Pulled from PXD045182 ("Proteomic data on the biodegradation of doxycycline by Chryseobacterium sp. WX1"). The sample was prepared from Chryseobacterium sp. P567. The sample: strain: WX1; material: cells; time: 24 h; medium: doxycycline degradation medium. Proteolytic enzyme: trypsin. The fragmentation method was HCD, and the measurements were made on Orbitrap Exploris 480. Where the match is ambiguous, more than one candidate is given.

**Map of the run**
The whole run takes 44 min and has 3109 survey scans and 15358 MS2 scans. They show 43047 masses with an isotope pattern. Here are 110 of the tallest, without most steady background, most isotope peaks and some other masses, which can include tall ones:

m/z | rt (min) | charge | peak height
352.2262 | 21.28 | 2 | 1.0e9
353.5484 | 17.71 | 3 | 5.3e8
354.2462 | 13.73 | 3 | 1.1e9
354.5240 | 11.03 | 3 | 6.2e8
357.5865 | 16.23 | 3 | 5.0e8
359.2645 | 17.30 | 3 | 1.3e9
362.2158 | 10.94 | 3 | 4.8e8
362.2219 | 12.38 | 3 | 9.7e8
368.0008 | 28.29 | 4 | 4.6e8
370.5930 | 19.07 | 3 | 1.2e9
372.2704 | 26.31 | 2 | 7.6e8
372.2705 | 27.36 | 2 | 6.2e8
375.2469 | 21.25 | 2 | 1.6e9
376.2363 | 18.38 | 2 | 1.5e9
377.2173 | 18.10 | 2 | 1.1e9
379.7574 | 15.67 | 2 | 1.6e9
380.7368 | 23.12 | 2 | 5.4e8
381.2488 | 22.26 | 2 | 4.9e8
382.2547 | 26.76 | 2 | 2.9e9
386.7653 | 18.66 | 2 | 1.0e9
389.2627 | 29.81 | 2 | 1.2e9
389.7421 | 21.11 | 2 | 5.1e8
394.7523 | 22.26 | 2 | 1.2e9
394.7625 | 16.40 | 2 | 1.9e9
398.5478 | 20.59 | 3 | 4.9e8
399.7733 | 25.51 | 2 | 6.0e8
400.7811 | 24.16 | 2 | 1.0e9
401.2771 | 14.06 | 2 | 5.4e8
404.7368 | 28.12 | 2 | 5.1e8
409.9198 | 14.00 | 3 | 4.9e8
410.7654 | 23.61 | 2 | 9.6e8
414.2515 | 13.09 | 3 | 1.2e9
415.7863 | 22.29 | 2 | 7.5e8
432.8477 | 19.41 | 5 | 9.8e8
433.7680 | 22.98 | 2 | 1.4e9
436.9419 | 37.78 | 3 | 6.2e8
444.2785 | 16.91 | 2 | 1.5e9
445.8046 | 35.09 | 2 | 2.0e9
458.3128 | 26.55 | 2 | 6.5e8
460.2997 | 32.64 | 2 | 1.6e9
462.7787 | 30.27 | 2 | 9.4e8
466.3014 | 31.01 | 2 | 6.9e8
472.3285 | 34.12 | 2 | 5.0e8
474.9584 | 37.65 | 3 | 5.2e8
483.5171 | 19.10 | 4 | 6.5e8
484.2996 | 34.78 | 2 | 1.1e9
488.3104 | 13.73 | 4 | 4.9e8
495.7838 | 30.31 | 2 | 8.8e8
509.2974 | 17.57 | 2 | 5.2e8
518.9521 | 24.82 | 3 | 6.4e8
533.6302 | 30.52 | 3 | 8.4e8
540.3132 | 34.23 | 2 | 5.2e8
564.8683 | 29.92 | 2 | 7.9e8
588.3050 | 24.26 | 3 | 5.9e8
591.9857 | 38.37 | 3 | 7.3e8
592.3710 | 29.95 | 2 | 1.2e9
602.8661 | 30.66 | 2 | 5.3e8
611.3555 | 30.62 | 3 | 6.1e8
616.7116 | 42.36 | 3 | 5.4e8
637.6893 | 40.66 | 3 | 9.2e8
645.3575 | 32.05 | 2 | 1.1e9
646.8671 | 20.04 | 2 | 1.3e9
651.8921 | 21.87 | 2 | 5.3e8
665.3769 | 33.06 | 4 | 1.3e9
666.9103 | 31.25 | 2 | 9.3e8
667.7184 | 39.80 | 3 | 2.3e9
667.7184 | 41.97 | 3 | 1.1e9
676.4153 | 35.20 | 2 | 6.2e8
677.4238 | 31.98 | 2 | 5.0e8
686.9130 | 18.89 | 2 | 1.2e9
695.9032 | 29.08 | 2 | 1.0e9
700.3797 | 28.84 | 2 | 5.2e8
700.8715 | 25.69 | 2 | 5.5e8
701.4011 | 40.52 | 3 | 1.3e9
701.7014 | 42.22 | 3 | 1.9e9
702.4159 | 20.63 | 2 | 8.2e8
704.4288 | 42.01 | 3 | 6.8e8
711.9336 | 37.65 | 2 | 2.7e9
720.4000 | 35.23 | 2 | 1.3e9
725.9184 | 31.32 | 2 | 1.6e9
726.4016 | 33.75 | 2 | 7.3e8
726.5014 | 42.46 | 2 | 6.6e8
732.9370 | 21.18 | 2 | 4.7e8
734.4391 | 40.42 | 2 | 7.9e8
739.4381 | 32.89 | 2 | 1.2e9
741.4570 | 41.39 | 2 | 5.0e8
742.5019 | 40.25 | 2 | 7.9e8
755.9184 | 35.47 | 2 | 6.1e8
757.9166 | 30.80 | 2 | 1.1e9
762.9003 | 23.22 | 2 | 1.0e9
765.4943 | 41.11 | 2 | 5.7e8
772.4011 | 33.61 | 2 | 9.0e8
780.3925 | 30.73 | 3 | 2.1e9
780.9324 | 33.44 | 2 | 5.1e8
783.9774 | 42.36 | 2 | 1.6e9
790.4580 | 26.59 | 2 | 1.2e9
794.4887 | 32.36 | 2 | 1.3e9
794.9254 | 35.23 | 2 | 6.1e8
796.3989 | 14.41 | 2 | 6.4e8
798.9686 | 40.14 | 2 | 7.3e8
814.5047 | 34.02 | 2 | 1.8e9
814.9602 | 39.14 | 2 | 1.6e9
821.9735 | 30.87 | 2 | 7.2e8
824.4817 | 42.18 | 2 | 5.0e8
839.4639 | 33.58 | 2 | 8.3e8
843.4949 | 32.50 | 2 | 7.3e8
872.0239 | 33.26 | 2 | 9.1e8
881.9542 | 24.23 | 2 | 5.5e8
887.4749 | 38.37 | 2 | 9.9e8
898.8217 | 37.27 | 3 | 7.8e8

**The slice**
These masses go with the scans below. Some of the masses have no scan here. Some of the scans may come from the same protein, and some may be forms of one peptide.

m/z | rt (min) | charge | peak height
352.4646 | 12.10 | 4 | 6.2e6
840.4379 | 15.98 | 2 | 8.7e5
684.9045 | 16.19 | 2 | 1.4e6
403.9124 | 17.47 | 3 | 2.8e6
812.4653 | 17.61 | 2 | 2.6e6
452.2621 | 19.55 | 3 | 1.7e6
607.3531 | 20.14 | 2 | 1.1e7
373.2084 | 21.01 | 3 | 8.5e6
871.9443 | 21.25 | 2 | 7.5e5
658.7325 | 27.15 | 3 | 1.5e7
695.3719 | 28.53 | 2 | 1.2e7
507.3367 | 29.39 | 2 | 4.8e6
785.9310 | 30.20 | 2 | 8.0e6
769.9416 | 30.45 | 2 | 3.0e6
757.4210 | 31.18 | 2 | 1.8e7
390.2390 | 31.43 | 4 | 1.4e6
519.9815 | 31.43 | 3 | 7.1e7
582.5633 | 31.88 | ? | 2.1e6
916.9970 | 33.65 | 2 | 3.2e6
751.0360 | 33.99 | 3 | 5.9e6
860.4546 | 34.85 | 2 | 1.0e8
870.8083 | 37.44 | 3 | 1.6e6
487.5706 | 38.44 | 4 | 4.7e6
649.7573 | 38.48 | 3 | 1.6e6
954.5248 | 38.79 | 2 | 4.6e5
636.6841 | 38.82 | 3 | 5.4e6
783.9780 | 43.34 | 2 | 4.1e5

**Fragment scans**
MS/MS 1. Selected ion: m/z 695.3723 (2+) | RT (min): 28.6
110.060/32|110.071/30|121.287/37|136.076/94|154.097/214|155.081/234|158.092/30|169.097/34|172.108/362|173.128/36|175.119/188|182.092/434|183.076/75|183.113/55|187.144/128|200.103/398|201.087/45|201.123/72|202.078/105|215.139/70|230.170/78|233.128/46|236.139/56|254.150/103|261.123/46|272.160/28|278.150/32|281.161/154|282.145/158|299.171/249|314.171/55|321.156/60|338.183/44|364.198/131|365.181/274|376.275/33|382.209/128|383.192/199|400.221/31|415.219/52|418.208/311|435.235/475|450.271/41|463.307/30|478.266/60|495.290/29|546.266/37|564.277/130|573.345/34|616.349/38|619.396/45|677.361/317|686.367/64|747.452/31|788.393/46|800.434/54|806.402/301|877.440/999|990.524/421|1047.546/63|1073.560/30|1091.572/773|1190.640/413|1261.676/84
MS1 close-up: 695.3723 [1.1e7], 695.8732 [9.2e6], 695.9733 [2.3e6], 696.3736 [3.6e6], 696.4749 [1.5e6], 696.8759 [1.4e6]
Interpreted peaks: y1 = 175.119, y2 = 338.183, y3 = 435.235, y4 = 564.277, y5 = 677.361, y6 = 806.402, y7 = 877.440, y8 = 990.524, y9 = 1091.572, y10 = 1190.640, y11 = 1261.676, b2 = 200.103, b3 = 299.171, b4 = 400.221, y1-NH3 = 158.092, y2-NH3 = 321.156, y3-NH3 = 418.208, y4-H2O = 546.266, y6-H2O = 788.393, y9-H2O = 1073.560, b2-H2O = 182.092, b2-NH3 = 183.076, b3-H2O = 281.161, b3-NH3 = 282.145, b4-H2O = 382.209, b4-NH3 = 383.192, b5-H2O = 495.290, a2 = 172.108, prec-H2O^2 = 686.367, int VT-CO = 173.128, int VT-H2O = 183.113, int TI-CO = 187.144, int AE = 201.087, int VT = 201.123, int TI = 215.139, int PY-CO = 233.128, int AVT-H2O = 254.150, int PY = 261.123, int AVT = 272.160, int IAE = 314.171, int TIAE = 415.219, immonium Y = 136.076
Matches:
* QAVTIAEIEPYR: almost certain, 99%
Protein: 3-hydroxy-3-methylglutaryl coenzyme A reductase (EU348_06450, A0A411DKI6, Chryseobacterium indologenes)

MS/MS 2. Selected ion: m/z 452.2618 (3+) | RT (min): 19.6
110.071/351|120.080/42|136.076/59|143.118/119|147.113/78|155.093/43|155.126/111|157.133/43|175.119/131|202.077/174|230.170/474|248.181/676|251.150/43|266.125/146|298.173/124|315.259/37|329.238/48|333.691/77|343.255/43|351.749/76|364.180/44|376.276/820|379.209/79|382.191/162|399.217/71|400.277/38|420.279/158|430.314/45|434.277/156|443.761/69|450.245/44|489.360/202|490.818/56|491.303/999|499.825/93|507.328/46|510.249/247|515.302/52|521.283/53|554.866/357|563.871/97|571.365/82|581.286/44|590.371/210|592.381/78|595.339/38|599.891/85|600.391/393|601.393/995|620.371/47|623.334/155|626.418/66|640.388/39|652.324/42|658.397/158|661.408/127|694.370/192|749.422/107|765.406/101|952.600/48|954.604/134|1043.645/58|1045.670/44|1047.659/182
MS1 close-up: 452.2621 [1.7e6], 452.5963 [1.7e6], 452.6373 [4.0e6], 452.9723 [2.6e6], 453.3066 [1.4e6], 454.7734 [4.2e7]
Interpreted peaks: y1 = 376.276, y2 = 491.303, y3 = 590.371, y4 = 661.408, b3 = 382.191, b4 = 510.249, b5 = 623.334, b6 = 694.370, b7 = 765.406, b3-H2O = 364.180, a5 = 595.339, int IHQ = 379.209, int HQLA = 450.245, immonium H = 110.071, cleaved tag = 230.170
Matches:
* MIHQLAAVDK[TMT6plex]: almost certain, 99%
Protein: Acyl-ACP--UDP-N-acetylglucosamine O-acyltransferase (lpxA, A0A1N7QN67, Chryseobacterium gambrini)

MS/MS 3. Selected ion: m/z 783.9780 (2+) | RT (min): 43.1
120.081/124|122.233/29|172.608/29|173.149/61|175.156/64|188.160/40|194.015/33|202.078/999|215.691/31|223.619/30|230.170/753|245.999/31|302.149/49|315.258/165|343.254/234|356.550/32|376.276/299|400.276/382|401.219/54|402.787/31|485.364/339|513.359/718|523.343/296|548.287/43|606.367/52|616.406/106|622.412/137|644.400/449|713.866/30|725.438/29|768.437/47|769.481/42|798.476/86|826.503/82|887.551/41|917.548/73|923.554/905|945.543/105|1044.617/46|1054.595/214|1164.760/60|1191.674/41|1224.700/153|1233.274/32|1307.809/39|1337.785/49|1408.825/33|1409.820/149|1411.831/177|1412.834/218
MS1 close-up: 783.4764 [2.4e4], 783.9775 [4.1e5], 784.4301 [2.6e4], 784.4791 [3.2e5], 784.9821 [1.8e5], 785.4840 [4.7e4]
Interpreted peaks: y1 = 376.276, y2 = 523.343, y3 = 622.412, y4 = 769.481, y5 = 826.503, y6 = 923.554, y7 = 1054.595, y9 = 1224.700, b1 = 343.254, b2 = 400.276, b3 = 513.359, b4 = 644.400, b6 = 798.476, b7 = 945.543, b8 = 1044.617, b9 = 1191.674, a1 = 315.258, a3 = 485.364, a4 = 616.406, a7 = 917.548, int PGF = 302.149, int PGFV = 401.219, int PGFVF = 548.287, immonium F = 120.081, cleaved tag = 230.170
Matches:
* [TMT6plex]-IGIMPGFVFK[TMT6plex]: almost certain, 99%
Protein: Succinate--CoA ligase [ADP-forming] subunit alpha (sucD, A0A1Z3W3T2, Chryseobacterium indologenes)

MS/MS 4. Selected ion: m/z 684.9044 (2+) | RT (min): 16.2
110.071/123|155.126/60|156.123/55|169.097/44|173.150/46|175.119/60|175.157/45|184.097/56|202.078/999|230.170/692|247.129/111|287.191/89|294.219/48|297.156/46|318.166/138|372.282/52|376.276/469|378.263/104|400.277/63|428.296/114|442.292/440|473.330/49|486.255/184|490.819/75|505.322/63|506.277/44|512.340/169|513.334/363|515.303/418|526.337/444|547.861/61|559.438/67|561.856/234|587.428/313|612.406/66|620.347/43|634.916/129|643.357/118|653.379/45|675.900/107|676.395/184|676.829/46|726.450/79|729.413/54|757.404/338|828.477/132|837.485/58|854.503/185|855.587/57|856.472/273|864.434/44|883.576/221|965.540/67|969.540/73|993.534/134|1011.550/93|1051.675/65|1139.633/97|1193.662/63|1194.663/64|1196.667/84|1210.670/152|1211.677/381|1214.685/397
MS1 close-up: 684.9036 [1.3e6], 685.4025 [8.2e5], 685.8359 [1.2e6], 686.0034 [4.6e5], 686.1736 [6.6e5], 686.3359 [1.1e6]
Interpreted peaks: y1 = 376.276, y2 = 513.334, y3 = 612.406, y4 = 726.450, y5 = 854.503, y6 = 969.540, b1 = 287.191, b2 = 400.277, b3 = 515.303, b4 = 643.357, b5 = 757.404, b6 = 856.472, b7 = 993.534, y5-NH3 = 837.485, a2 = 372.282, a5 = 729.413, a6 = 828.477, a7 = 965.540, prec-H2O^2 = 675.900, prec-NH3^2 = 676.395, immonium H = 110.071, cleaved tag = 230.170
Matches:
* [TMT6plex]-GLDQNVHK[TMT6plex]: almost certain, 99%
Protein: Glycoside hydrolase family 92 protein (EU348_19895, A0A411DSH4, Chryseobacterium indologenes)

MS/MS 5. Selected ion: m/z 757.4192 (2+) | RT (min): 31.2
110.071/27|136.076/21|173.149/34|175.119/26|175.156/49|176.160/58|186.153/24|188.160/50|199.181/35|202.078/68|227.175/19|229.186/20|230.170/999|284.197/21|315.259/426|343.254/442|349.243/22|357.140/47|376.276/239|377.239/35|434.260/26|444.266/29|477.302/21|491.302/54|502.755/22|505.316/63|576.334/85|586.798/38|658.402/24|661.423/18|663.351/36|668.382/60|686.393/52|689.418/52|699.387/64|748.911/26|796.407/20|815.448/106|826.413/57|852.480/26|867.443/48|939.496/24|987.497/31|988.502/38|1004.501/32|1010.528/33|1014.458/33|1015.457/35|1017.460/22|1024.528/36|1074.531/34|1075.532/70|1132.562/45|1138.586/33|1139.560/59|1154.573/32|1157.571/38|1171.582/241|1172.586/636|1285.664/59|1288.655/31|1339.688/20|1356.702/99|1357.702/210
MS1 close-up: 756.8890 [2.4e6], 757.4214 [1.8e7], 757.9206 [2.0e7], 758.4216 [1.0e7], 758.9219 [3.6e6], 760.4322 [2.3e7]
Interpreted peaks: y1 = 376.276, y2 = 505.316, y3 = 668.382, y4 = 815.448, y6 = 987.497, y7 = 1074.531, y8 = 1171.582, b1 = 343.254, b5 = 699.387, a1 = 315.259, prec-NH3^2 = 748.911, int PSGD = 357.140, immonium Y = 136.076, cleaved tag = 230.170, y6 M+1 = 988.502
Matches:
* [TMT6plex]-IPSGDFYEK[TMT6plex]: almost certain, 99%
Protein: Beta-lactamase (EG352_15840, A0AAD0YYF0, Chryseobacterium indologenes)

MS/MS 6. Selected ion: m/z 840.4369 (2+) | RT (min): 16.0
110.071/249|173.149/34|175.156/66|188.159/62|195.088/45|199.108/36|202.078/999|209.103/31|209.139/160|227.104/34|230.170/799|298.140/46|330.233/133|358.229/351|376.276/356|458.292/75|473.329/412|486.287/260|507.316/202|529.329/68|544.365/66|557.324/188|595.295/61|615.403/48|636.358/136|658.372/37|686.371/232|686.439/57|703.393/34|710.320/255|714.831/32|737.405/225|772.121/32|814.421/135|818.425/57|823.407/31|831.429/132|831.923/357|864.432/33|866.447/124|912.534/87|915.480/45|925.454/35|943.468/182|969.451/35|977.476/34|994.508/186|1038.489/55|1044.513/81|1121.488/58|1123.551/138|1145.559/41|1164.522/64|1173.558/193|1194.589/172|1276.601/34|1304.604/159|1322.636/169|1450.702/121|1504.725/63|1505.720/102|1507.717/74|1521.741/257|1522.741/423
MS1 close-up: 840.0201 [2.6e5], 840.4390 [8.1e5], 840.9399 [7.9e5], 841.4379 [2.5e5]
Interpreted peaks: y1 = 376.276, y2 = 507.316, y3 = 636.358, y4 = 737.405, y5 = 866.447, y6 = 994.508, y7 = 1123.551, y8 = 1194.589, y9 = 1322.636, b1 = 358.229, b2 = 486.287, b3 = 557.324, b4 = 686.371, b5 = 814.421, b6 = 943.468, b7 = 1044.513, b8 = 1173.558, b9 = 1304.604, y6-NH3 = 977.476, b6-H2O = 925.454, a1 = 330.233, a2 = 458.292, a3 = 529.329, a4 = 658.372, a8 = 1145.559, a9 = 1276.601, prec-H2O^2 = 831.429, prec-NH3^2 = 831.923, cleaved tag = 230.170
Matches:
* [TMT6plex]-QQAEQETEMK[TMT6plex]: almost certain, 99%
Protein: PadR family transcriptional regulator (EU348_01585, A0A411DHT6, Chryseobacterium indologenes)

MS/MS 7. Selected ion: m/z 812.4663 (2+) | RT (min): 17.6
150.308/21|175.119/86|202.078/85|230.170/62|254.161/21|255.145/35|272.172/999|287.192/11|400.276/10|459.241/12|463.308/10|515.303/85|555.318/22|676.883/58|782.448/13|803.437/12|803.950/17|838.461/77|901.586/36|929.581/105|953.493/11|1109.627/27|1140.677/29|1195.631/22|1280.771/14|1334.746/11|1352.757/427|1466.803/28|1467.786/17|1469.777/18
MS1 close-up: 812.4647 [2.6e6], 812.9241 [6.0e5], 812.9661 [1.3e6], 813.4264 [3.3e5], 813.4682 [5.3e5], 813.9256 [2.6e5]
Interpreted peaks: y1 = 175.119, y2 = 272.172, y8 = 1109.627, y8^2 = 555.318, b1 = 287.192, b2 = 400.276, b3 = 515.303, b5 = 929.581, b7 = 1140.677, b9 = 1352.757, b9^2 = 676.883, y2-H2O = 254.161, y2-NH3 = 255.145, b9-H2O = 1334.746, a5 = 901.586, prec-NH3^2 = 803.950, cleaved tag = 230.170
Matches:
* [TMT6plex]-GIDGK[TMT6plex]PNPDPR: almost certain, 99%
Protein: Beta-lactamase (EG352_15840, A0AAD0YYF0, Chryseobacterium indologenes)

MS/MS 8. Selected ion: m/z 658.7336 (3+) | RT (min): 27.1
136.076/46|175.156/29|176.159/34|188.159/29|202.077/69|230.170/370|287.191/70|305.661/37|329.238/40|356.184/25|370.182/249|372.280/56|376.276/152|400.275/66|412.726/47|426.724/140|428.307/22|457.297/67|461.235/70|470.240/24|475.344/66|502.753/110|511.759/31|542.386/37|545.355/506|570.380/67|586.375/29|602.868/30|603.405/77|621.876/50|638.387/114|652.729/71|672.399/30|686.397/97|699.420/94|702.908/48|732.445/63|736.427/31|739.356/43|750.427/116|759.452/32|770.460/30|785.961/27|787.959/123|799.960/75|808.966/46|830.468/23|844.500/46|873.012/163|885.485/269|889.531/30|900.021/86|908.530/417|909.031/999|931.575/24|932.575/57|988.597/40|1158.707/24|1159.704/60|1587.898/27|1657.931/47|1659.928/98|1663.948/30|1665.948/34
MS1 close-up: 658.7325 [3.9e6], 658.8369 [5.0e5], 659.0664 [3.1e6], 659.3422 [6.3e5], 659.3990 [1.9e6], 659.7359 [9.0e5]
Interpreted peaks: y1 = 376.276, y2 = 475.344, y3 = 603.405, y4 = 732.445, y5^2 = 545.355, y6^2 = 602.868, y7^2 = 638.387, y8^2 = 702.908, y9^2 = 759.452, y10^2 = 787.959, y11^2 = 844.500, b1 = 287.191, b2 = 400.275, b3 = 457.297, b4 = 570.380, b5 = 699.420, b6 = 770.460, b7 = 885.485, b8^2 = 621.876, b9^2 = 686.397, b10^2 = 750.427, b11^2 = 799.960, y3-NH3 = 586.375, a2 = 372.280, a4 = 542.386, prec-H2O^3 = 652.729, cleaved tag = 230.170
Matches:
* [TMT6plex]-GLGIEADK[TMT6plex]EQVK[TMT6plex]: almost certain, 99%
Protein: Cytidylate kinase (cmk, A0A411DTR9, Chryseobacterium indologenes)

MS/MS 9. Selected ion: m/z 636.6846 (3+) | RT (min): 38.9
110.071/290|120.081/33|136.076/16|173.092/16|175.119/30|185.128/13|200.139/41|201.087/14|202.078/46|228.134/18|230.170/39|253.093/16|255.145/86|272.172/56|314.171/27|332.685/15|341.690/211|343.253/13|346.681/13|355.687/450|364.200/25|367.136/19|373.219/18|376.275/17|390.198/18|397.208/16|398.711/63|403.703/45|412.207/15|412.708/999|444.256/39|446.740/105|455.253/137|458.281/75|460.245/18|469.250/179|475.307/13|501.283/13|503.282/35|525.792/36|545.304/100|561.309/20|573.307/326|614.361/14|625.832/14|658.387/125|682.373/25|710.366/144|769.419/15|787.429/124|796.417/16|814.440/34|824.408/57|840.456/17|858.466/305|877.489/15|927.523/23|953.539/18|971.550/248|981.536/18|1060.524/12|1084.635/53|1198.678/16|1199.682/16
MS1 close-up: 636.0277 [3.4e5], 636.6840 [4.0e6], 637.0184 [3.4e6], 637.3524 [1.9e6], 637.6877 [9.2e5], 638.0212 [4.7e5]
Interpreted peaks: y1 = 175.119, y2 = 272.172, y3 = 373.219, y4 = 444.256, y5 = 545.304, y6 = 658.387, y7 = 787.429, y8 = 858.466, y9 = 971.550, y10 = 1084.635, y11 = 1198.678, b1 = 343.253, b2 = 458.281, b3 = 573.307, b4 = 710.366, b4^2 = 355.687, b5 = 824.408, b5^2 = 412.708, b6^2 = 469.250, b7^2 = 525.792, b8^2 = 561.309, b9^2 = 625.832, b10^2 = 682.373, y2-NH3 = 255.145, y7-H2O = 769.419, y8-H2O = 840.456, y9-H2O = 953.539, b4-H2O^2 = 346.681, b5-H2O^2 = 403.703, b6-H2O^2 = 460.245, a5 = 796.417, int TA = 173.092, int LA = 185.128, int NI-CO = 200.139, int AE = 201.087, int NI = 228.134, int DH = 253.093, int LAE = 314.171, int DHN = 367.136, immonium H = 110.071, cleaved tag = 230.170, y11 M+1 = 1199.682
Matches:
* [TMT6plex]-LDDHNILAELTATPR: almost certain, 99%
Protein: Glycoside hydrolase family 92 protein (EU348_19895, A0A411DSH4, Chryseobacterium indologenes)

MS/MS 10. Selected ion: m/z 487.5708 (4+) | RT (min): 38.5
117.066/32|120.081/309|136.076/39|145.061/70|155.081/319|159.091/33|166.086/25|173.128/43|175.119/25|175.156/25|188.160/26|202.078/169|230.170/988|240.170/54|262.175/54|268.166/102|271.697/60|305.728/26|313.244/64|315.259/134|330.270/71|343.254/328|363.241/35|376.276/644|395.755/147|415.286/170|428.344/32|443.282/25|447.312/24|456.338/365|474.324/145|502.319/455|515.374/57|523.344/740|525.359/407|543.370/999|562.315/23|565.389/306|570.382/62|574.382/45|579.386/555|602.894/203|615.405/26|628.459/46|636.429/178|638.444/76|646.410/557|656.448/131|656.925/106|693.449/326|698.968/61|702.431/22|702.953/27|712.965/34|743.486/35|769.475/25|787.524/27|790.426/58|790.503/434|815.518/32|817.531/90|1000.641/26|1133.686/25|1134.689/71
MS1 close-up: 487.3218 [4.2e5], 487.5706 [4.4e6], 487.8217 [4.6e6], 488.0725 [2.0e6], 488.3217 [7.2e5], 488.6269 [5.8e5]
Interpreted peaks: y1 = 376.276, y2 = 523.344, y2^2 = 262.175, y3 = 636.429, y4 = 693.449, y5 = 790.503, y5^2 = 395.755, y6^2 = 574.382, y7^2 = 602.894, y8^2 = 646.410, y9^2 = 702.953, b1 = 343.254, b2 = 456.338, b3 = 543.370, b4 = 656.448, b5 = 743.486, b7^2 = 579.386, b10^2 = 712.965, b3-H2O = 525.359, b4-H2O = 638.444, b7-H2O^2 = 570.382, a1 = 315.259, a2 = 428.344, a3 = 515.374, a4 = 628.459, int SG-CO = 117.066, int SG = 145.061, int PG = 155.081, int PGL = 268.166, int GK[TMT6plex] = 415.286, int SGK[TMT6plex] = 502.319, int ISGK[TMT6plex] = 615.405, immonium F = 120.081, cleaved tag = 230.170
Matches:
* [TMT6plex]-IISISGK[TMT6plex]PGLFK[TMT6plex]: almost certain, 99%
Protein: Uncharacterized protein (EG352_18925, A0A1Z3W825, Chryseobacterium indologenes)

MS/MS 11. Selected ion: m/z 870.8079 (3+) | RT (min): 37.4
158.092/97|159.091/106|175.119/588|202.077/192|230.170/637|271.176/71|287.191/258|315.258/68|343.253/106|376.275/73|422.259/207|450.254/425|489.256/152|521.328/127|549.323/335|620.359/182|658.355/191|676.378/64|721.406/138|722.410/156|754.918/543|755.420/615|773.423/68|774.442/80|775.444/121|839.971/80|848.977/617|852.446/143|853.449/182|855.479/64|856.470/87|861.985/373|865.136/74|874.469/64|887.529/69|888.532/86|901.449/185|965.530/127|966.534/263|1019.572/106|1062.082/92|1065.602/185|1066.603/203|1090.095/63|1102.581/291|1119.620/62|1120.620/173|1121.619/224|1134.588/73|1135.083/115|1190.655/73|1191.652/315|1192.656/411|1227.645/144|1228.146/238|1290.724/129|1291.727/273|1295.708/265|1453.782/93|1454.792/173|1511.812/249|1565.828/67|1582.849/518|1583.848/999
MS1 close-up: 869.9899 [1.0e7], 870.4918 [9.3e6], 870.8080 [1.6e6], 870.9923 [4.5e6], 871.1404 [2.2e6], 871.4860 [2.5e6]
Interpreted peaks: none
Matches: unassigned

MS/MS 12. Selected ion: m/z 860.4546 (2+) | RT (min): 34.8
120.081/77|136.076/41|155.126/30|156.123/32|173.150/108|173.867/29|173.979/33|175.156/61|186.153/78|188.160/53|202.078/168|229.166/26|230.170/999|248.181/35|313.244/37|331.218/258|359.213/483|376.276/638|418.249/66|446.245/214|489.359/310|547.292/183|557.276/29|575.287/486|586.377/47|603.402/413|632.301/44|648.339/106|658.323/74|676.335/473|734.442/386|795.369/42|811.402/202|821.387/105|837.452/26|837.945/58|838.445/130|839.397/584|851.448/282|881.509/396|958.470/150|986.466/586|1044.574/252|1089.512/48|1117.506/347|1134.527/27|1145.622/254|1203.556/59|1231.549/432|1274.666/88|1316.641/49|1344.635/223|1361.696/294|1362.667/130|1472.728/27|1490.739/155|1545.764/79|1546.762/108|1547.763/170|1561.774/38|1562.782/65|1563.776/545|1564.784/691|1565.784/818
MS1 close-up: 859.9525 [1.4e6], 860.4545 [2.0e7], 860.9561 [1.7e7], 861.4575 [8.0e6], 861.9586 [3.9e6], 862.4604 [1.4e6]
Interpreted peaks: y1 = 376.276, y2 = 489.359, y3 = 603.402, y4 = 734.442, y5 = 881.509, y6 = 1044.574, y7 = 1145.622, y8 = 1274.666, y9 = 1361.696, b1 = 359.213, b2 = 446.245, b3 = 575.287, b4 = 676.335, b5 = 839.397, b6 = 986.466, b7 = 1117.506, b8 = 1231.549, b9 = 1344.635, y3-NH3 = 586.377, b3-H2O = 557.276, b4-H2O = 658.323, b5-H2O = 821.387, a1 = 331.218, a2 = 418.249, a3 = 547.292, a4 = 648.339, a5 = 811.402, a6 = 958.470, a7 = 1089.512, a8 = 1203.556, a9 = 1316.641, prec-H2O^2 = 851.448, immonium F = 120.081, immonium Y = 136.076, cleaved tag = 230.170
Matches:
* [TMT6plex]-ESETYFMNLK[TMT6plex]: almost certain, 99%
Protein: Alpha/beta hydrolase (EU348_07120, A0A411DL30, Chryseobacterium indologenes)

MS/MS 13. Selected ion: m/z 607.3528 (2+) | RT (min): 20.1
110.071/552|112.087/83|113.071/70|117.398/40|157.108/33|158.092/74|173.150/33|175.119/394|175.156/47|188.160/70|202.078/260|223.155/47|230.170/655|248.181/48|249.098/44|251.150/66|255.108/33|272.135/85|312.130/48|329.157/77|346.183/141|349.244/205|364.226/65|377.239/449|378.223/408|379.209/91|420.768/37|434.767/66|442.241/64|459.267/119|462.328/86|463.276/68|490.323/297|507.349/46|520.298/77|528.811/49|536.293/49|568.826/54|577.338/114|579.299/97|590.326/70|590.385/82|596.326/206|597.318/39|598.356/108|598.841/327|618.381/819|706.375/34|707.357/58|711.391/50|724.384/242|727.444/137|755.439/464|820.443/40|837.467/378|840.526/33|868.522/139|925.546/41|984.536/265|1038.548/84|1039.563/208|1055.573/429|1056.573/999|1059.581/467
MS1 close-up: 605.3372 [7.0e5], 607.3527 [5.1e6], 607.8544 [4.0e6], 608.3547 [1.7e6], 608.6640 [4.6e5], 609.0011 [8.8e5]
Interpreted peaks: y1 = 175.119, y3 = 346.183, y4 = 459.267, y5 = 596.326, y6 = 724.384, y7 = 837.467, b1 = 377.239, b2 = 490.323, b3 = 618.381, b4 = 755.439, b4^2 = 378.223, b5 = 868.522, b5^2 = 434.767, b6 = 925.546, b6^2 = 463.276, b7^2 = 520.298, y1-H2O = 157.108, y1-NH3 = 158.092, y2-NH3 = 272.135, y3-NH3 = 329.157, y4-NH3 = 442.241, y5-NH3 = 579.299, y6-NH3 = 707.357, y7-NH3 = 820.443, a1 = 349.244, a2 = 462.328, a3 = 590.385, a4 = 727.444, a5 = 840.526, prec-NH3^2 = 598.841, int HI-CO = 223.155, int HI = 251.150, int IQH = 379.209, immonium H = 110.071, immonium R-NH3 = 112.087, cleaved tag = 230.170
Matches:
* [TMT6plex]-FIQHIGNR: almost certain, 99%
Protein: N-acetyltransferase (EU348_18915, A0A411DS09, Chryseobacterium indologenes)

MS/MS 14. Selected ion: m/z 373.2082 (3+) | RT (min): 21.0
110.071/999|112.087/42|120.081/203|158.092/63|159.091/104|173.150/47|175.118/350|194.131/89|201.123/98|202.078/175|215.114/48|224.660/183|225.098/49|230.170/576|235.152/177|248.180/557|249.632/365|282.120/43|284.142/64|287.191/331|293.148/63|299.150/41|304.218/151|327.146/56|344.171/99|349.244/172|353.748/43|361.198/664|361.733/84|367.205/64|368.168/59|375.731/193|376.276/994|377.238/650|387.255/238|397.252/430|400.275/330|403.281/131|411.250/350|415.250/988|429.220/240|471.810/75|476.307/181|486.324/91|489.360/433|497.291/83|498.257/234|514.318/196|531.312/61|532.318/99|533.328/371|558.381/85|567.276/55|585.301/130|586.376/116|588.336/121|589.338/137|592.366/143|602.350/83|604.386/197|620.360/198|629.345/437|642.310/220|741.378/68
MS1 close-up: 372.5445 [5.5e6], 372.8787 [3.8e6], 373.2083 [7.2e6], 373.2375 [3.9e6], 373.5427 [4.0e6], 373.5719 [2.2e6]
Interpreted peaks: y1 = 175.118, y2 = 361.198, y3 = 498.257, y3^2 = 249.632, y4^2 = 293.148, y5 = 642.310, y6 = 741.378, b1 = 377.238, b2 = 476.307, b3 = 533.328, b4 = 620.360, y1-NH3 = 158.092, y2-NH3 = 344.171, y4-H2O = 567.276, y4-H2O^2 = 284.142, b4-H2O = 602.350, a1 = 349.244, a4 = 592.366, prec-H2O^3 = 367.205, int GSH = 282.120, immonium H = 110.071, immonium R-NH3 = 112.087, immonium F = 120.081, immonium W = 159.091, cleaved tag = 230.170
Matches:
* [TMT6plex]-FVGSHWR: almost certain, 99%
Protein: Uncharacterized protein (EU348_16825, A0A411DQW5, Chryseobacterium indologenes)

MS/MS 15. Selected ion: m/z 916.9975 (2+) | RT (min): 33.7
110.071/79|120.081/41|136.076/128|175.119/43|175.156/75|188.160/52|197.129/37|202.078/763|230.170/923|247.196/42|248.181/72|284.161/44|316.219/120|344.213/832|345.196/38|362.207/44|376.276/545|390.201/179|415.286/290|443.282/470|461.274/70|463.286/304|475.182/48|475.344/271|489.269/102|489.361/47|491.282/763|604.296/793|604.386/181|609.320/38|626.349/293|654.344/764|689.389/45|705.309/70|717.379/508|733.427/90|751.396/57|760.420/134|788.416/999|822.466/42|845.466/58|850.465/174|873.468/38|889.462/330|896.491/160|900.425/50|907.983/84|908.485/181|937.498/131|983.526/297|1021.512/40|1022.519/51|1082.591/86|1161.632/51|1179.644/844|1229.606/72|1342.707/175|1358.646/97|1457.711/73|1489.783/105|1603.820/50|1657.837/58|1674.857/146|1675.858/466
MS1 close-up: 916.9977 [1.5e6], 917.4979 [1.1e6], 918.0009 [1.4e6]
Interpreted peaks: y1 = 376.276, y2 = 475.344, y3 = 604.386, y4 = 733.427, y5 = 896.491, y6 = 983.526, y7 = 1082.591, y8 = 1179.644, y9 = 1342.707, y10 = 1489.783, b1 = 344.213, b2 = 491.282, b3 = 654.344, b4 = 751.396, b5 = 850.465, b6 = 937.498, b8 = 1229.606, b9 = 1358.646, b10 = 1457.711, y8-H2O = 1161.632, a1 = 316.219, a2 = 463.286, a3 = 626.349, a5 = 822.466, prec-H2O^2 = 907.983, prec-NH3^2 = 908.485, int PV = 197.129, int PVS = 284.161, int PVSYEE = 705.309, immonium F = 120.081, immonium Y = 136.076, cleaved tag = 230.170
Matches:
* [TMT6plex]-NFYPVSYEEVK[TMT6plex]: almost certain, 99%
Protein: Metallophosphoesterase family protein (CRDW_34270, A0ABM8KAI7, Chryseobacterium gambrini)

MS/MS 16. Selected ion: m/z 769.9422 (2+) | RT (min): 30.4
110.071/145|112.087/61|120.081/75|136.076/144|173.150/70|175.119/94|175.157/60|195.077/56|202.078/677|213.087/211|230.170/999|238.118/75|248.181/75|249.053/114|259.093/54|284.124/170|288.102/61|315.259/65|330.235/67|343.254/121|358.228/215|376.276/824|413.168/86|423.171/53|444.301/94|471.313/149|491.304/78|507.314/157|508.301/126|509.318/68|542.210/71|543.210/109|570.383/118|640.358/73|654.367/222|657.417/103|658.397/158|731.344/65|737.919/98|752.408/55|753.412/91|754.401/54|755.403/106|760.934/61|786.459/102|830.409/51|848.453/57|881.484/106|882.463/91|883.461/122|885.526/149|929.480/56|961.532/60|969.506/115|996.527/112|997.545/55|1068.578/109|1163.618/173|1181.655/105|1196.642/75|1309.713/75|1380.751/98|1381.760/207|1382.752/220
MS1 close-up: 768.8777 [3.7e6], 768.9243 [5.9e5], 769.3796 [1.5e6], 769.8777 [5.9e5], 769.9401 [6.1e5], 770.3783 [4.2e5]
Interpreted peaks: y1 = 376.276, y2 = 491.304, y3 = 654.367, y6 = 969.506, y7 = 1068.578, y8 = 1181.655, b1 = 358.228, b2 = 471.313, b3 = 570.383, b4 = 657.417, b6 = 885.526, b8 = 1163.618, a1 = 330.235, prec-H2O^2 = 760.934, immonium Y = 136.076, cleaved tag = 230.170
Matches:
* [TMT6plex]-QIVSIDYDK[TMT6plex]: almost certain, 99%
Protein: Uncharacterized protein (EU348_16825, A0A411DQW5, Chryseobacterium indologenes)

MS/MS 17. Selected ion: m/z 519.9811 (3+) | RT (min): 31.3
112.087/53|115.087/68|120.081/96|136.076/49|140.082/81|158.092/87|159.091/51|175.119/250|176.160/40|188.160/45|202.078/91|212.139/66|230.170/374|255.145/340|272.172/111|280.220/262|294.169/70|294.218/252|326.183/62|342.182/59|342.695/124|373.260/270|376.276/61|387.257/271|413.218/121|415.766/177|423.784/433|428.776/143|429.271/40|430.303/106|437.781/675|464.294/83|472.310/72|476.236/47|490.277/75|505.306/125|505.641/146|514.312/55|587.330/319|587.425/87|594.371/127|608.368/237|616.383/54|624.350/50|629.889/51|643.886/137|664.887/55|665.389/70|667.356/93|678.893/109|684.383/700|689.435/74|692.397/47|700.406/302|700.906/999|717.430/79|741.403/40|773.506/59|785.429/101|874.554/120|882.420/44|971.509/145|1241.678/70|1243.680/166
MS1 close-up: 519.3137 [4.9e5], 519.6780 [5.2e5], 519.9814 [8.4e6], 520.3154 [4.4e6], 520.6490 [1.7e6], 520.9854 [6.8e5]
Interpreted peaks: y1 = 175.119, y2 = 272.172, y4 = 490.277, y5 = 587.330, y5^2 = 294.169, y6 = 684.383, y6^2 = 342.695, y7 = 785.429, y8 = 971.509, b1 = 587.425, b1^2 = 294.218, b2 = 773.506, b2^2 = 387.257, b3 = 874.554, b3^2 = 437.781, b6^2 = 608.368, b7^2 = 643.886, y1-NH3 = 158.092, y2-NH3 = 255.145, y3-NH3 = 326.183, y6-NH3 = 667.356, b3-H2O^2 = 428.776, b3-NH3^2 = 429.271, prec-NH3^3 = 514.312, int PPF = 342.182, int PPFA = 413.218, immonium R-NH3 = 112.087, immonium F = 120.081, immonium W = 159.091, cleaved tag = 230.170
Matches:
* [TMT6plex]-K[TMT6plex]WTPPFAPR: almost certain, 99%
Protein: Metallophosphoesterase family protein (CRDW_34270, A0ABM8KAI7, Chryseobacterium gambrini)

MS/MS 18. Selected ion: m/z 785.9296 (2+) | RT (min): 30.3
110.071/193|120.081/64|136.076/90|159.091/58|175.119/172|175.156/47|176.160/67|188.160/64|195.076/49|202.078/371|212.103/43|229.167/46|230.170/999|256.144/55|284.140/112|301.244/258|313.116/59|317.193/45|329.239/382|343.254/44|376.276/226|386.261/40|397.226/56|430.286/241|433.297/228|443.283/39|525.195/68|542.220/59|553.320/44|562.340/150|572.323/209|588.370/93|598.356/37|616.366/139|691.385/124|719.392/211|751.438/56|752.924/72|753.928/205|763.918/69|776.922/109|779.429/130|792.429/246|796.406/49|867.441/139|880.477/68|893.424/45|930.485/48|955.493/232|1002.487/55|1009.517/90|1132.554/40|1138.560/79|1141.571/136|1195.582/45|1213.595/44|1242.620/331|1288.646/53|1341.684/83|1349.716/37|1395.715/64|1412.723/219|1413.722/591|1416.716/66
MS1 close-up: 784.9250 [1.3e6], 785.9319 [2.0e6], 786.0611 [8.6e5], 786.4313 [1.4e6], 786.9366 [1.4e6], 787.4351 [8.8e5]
Interpreted peaks: y1 = 376.276, y2 = 433.297, y3 = 562.340, y4 = 691.385, y5 = 792.429, y6 = 955.493, y7 = 1141.571, y8 = 1242.620, b1 = 329.239, b2 = 430.286, b3 = 616.366, b4 = 779.429, b5 = 880.477, b6 = 1009.517, b7 = 1138.560, b8 = 1195.582, b3-H2O = 598.356, a1 = 301.244, a3 = 588.370, a4 = 751.438, prec-H2O^2 = 776.922, immonium Y = 136.076, immonium W = 159.091, cleaved tag = 230.170
Matches:
* [TMT6plex]-VTWYTEEGK[TMT6plex]: almost certain, 99%
Protein: Membrane-binding protein (EU348_08685, A0A411DLM0, Chryseobacterium indologenes)

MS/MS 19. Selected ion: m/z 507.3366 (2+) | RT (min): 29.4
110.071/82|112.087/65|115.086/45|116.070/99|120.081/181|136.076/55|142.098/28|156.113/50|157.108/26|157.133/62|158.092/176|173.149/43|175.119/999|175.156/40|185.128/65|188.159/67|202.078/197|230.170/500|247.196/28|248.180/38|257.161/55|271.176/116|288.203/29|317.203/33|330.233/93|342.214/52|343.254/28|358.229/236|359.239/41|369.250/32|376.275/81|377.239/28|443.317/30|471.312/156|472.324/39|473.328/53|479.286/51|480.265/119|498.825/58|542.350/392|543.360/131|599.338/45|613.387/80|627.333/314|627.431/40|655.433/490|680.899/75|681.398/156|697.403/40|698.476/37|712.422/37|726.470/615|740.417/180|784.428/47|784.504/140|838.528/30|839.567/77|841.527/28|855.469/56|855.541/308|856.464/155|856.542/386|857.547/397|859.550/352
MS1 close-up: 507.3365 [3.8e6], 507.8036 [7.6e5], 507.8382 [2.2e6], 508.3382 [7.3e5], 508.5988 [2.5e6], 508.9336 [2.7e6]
Interpreted peaks: y1 = 175.119, y2 = 288.203, y3 = 359.239, y4 = 472.324, y5 = 543.360, b1 = 358.229, b2 = 471.312, b3 = 542.350, b4 = 655.433, b5 = 726.470, y1-H2O = 157.108, y1-NH3 = 158.092, y2-NH3 = 271.176, y3-NH3 = 342.214, a1 = 330.233, a2 = 443.317, a5 = 698.476, prec-NH3^2 = 498.825, int IA-CO = 157.133, int IA = 185.128, int IALA = 369.250, immonium R-NH3 = 112.087, cleaved tag = 230.170
Matches:
* [TMT6plex]-QIALAIR: almost certain, 98%
Protein: 5-methyltetrahydropteroyltriglutamate--homocysteine methyltransferase (metE, A0A411DT77, Chryseobacterium indologenes)

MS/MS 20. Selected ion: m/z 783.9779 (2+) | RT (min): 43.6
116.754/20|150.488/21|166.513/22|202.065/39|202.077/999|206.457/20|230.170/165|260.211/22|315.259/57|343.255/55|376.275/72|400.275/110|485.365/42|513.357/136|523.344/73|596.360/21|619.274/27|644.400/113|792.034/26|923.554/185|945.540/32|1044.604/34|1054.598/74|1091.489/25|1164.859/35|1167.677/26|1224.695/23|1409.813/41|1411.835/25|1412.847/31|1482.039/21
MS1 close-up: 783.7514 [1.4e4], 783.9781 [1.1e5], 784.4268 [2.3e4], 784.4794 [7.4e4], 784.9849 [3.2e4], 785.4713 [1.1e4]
The same precursor as scan 3. Recurring here: scan 3's b4, b7, b8, y1, y2, y6, y7 and y9.
Interpreted peaks: y1 = 376.275, y2 = 523.344, y6 = 923.554, y7 = 1054.598, y8 = 1167.677, y9 = 1224.695, b1 = 343.255, b2 = 400.275, b3 = 513.357, b4 = 644.400, b7 = 945.540, b8 = 1044.604, a1 = 315.259, a3 = 485.365, cleaved tag = 230.170
Matches:
* [TMT6plex]-IGIMPGFVFK[TMT6plex]: almost certain, 99%
Protein: Succinate--CoA ligase [ADP-forming] subunit alpha (sucD, A0A1Z3W3T2, Chryseobacterium indologenes)

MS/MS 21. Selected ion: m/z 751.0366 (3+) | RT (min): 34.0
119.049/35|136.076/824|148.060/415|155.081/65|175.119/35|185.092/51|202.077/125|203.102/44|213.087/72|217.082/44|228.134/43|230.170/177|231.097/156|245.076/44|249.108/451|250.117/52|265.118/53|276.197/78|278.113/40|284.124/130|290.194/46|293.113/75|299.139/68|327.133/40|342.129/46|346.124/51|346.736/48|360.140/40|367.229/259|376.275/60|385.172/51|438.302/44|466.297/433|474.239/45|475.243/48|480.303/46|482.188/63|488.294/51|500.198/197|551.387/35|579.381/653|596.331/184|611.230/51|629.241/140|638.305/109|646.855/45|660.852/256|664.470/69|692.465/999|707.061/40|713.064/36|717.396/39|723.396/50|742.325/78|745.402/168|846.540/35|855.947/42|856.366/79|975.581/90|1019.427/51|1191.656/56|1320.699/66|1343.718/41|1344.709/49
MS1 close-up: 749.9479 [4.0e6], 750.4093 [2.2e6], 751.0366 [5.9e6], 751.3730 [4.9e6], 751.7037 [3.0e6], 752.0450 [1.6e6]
Interpreted peaks: y1 = 148.060, y2 = 249.108, b1 = 367.229, b2 = 466.297, b9 = 1191.656, b9^2 = 596.331, b10 = 1320.699, b10^2 = 660.852, b11^2 = 717.396, b13^2 = 855.947, y2-H2O = 231.097, y3-H2O = 360.140, a2 = 438.302, int PG = 155.081, int LN = 228.134, int NY-CO = 250.117, int YE-CO = 265.118, int NY = 278.113, int PGE = 284.124, int YE = 293.113, int YY-CO = 299.139, int YY = 327.133, int PGET = 385.172, immonium Y = 136.076, cleaved tag = 230.170
Matches:
* [TMT6plex]-HVVLPGETEELNYYETE: more likely than not, 80%
* [TMT6plex]-HVLVPGETEELNYYETE: less likely, 15%
These differ by one swap of neighbours.
Protein: a variant or close relative of N-acetyltransferase (EU348_18915, A0A411DS09, Chryseobacterium indologenes), if the peptide is right

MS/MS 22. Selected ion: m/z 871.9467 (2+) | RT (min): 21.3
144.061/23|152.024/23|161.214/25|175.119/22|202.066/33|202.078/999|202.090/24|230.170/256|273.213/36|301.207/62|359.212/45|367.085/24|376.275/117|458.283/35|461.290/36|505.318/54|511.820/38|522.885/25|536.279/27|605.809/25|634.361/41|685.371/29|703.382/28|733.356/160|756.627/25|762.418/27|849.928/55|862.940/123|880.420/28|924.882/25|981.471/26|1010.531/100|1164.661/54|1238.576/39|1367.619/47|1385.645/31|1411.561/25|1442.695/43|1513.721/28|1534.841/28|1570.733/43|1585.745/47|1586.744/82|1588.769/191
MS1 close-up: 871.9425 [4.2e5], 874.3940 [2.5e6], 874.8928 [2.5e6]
Interpreted peaks: y1 = 376.275, y2 = 505.318, y3 = 634.361, y4 = 762.418, y6 = 1010.531, y10 = 1442.695, b1 = 301.207, b5 = 733.356, b6 = 880.420, b7 = 981.471, b9 = 1238.576, b10 = 1367.619, a1 = 273.213, a3 = 461.290, prec-H2O^2 = 862.940, cleaved tag = 230.170
Matches:
* [TMT6plex]-ATSEDFTQEEK[TMT6plex]: almost certain, 99%
Protein: 3-hydroxy-3-methylglutaryl coenzyme A reductase (EU348_06450, A0A411DKI6, Chryseobacterium indologenes)

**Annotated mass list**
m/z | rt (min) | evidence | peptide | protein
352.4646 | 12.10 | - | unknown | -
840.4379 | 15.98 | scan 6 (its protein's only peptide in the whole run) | [TMT6plex]-QQAEQETEMK[TMT6plex] | PadR family transcriptional regulator (A0A411DHT6) (rests on one peptide)
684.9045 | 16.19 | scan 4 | [TMT6plex]-GLDQNVHK[TMT6plex] | Glycoside hydrolase family 92 protein (A0A411DSH4)
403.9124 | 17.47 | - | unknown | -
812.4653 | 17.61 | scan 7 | [TMT6plex]-GIDGK[TMT6plex]PNPDPR | Beta-lactamase (A0AAD0YYF0)
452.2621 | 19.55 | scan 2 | MIHQLAAVDK[TMT6plex] | lpxA
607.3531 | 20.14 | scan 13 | [TMT6plex]-FIQHIGNR | N-acetyltransferase (A0A411DS09)
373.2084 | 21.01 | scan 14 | [TMT6plex]-FVGSHWR | Uncharacterized protein (A0A411DQW5)
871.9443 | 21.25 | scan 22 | [TMT6plex]-ATSEDFTQEEK[TMT6plex] | 3-hydroxy-3-methylglutaryl coenzyme A reductase (A0A411DKI6)
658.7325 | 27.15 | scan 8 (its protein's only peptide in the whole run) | [TMT6plex]-GLGIEADK[TMT6plex]EQVK[TMT6plex] | cmk (rests on one peptide)
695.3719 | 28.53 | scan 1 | QAVTIAEIEPYR | 3-hydroxy-3-methylglutaryl coenzyme A reductase (A0A411DKI6)
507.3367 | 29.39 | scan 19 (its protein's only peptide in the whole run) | [TMT6plex]-QIALAIR | metE (rests on one peptide)
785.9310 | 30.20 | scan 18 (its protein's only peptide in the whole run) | [TMT6plex]-VTWYTEEGK[TMT6plex] | Membrane-binding protein (A0A411DLM0) (rests on one peptide)
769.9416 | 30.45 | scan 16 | [TMT6plex]-QIVSIDYDK[TMT6plex] | Uncharacterized protein (A0A411DQW5)
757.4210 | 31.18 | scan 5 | [TMT6plex]-IPSGDFYEK[TMT6plex] | Beta-lactamase (A0AAD0YYF0)
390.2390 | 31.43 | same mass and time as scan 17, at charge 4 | [TMT6plex]-K[TMT6plex]WTPPFAPR | Metallophosphoesterase family protein (A0ABM8KAI7)
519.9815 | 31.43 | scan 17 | [TMT6plex]-K[TMT6plex]WTPPFAPR | Metallophosphoesterase family protein (A0ABM8KAI7)
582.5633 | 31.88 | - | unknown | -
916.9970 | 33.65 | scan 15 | [TMT6plex]-NFYPVSYEEVK[TMT6plex] | Metallophosphoesterase family protein (A0ABM8KAI7)
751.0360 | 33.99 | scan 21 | [TMT6plex]-HVVLPGETEELNYYETE (uncertain) | a variant or close relative of N-acetyltransferase (A0A411DS09), if the peptide is right
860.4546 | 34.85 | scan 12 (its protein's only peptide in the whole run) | [TMT6plex]-ESETYFMNLK[TMT6plex] | Alpha/beta hydrolase (A0A411DL30) (rests on one peptide)
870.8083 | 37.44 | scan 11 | unknown | -
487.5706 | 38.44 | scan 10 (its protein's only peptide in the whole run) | [TMT6plex]-IISISGK[TMT6plex]PGLFK[TMT6plex] | Uncharacterized protein (A0A1Z3W825) (rests on one peptide)
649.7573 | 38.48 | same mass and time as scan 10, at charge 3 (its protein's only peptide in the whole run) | [TMT6plex]-IISISGK[TMT6plex]PGLFK[TMT6plex] | Uncharacterized protein (A0A1Z3W825) (rests on one peptide)
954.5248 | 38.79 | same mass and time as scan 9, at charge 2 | [TMT6plex]-LDDHNILAELTATPR | Glycoside hydrolase family 92 protein (A0A411DSH4)
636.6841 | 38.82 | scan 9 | [TMT6plex]-LDDHNILAELTATPR | Glycoside hydrolase family 92 protein (A0A411DSH4)
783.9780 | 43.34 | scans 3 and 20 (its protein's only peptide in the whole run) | [TMT6plex]-IGIMPGFVFK[TMT6plex] | sucD (rests on one peptide)

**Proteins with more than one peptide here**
- Scans 1 and 22: 2 peptides of 3-hydroxy-3-methylglutaryl coenzyme A reductase (EU348_06450, A0A411DKI6, Chryseobacterium indologenes). These scans cover residues 209-219 and 266-277 of its 442 residues.
- Scans 4 and 9: 2 peptides of Glycoside hydrolase family 92 protein (EU348_19895, A0A411DSH4, Chryseobacterium indologenes). These scans cover residues 151-165 and 363-370 of its 765 residues.
- Scans 5 and 7: 2 peptides of Beta-lactamase (EG352_15840, A0AAD0YYF0, Chryseobacterium indologenes). These scans cover residues 419-427 and 491-501 of its 681 residues.
- Scans 14 and 16: 2 peptides of Uncharacterized protein (EU348_16825, A0A411DQW5, Chryseobacterium indologenes). These scans cover residues 43-51 and 67-73 of its 163 residues.
- Scans 15 and 17: 2 peptides of Metallophosphoesterase family protein (CRDW_34270, A0ABM8KAI7, Chryseobacterium gambrini). These scans cover residues 161-171 and 178-186 of its 187 residues.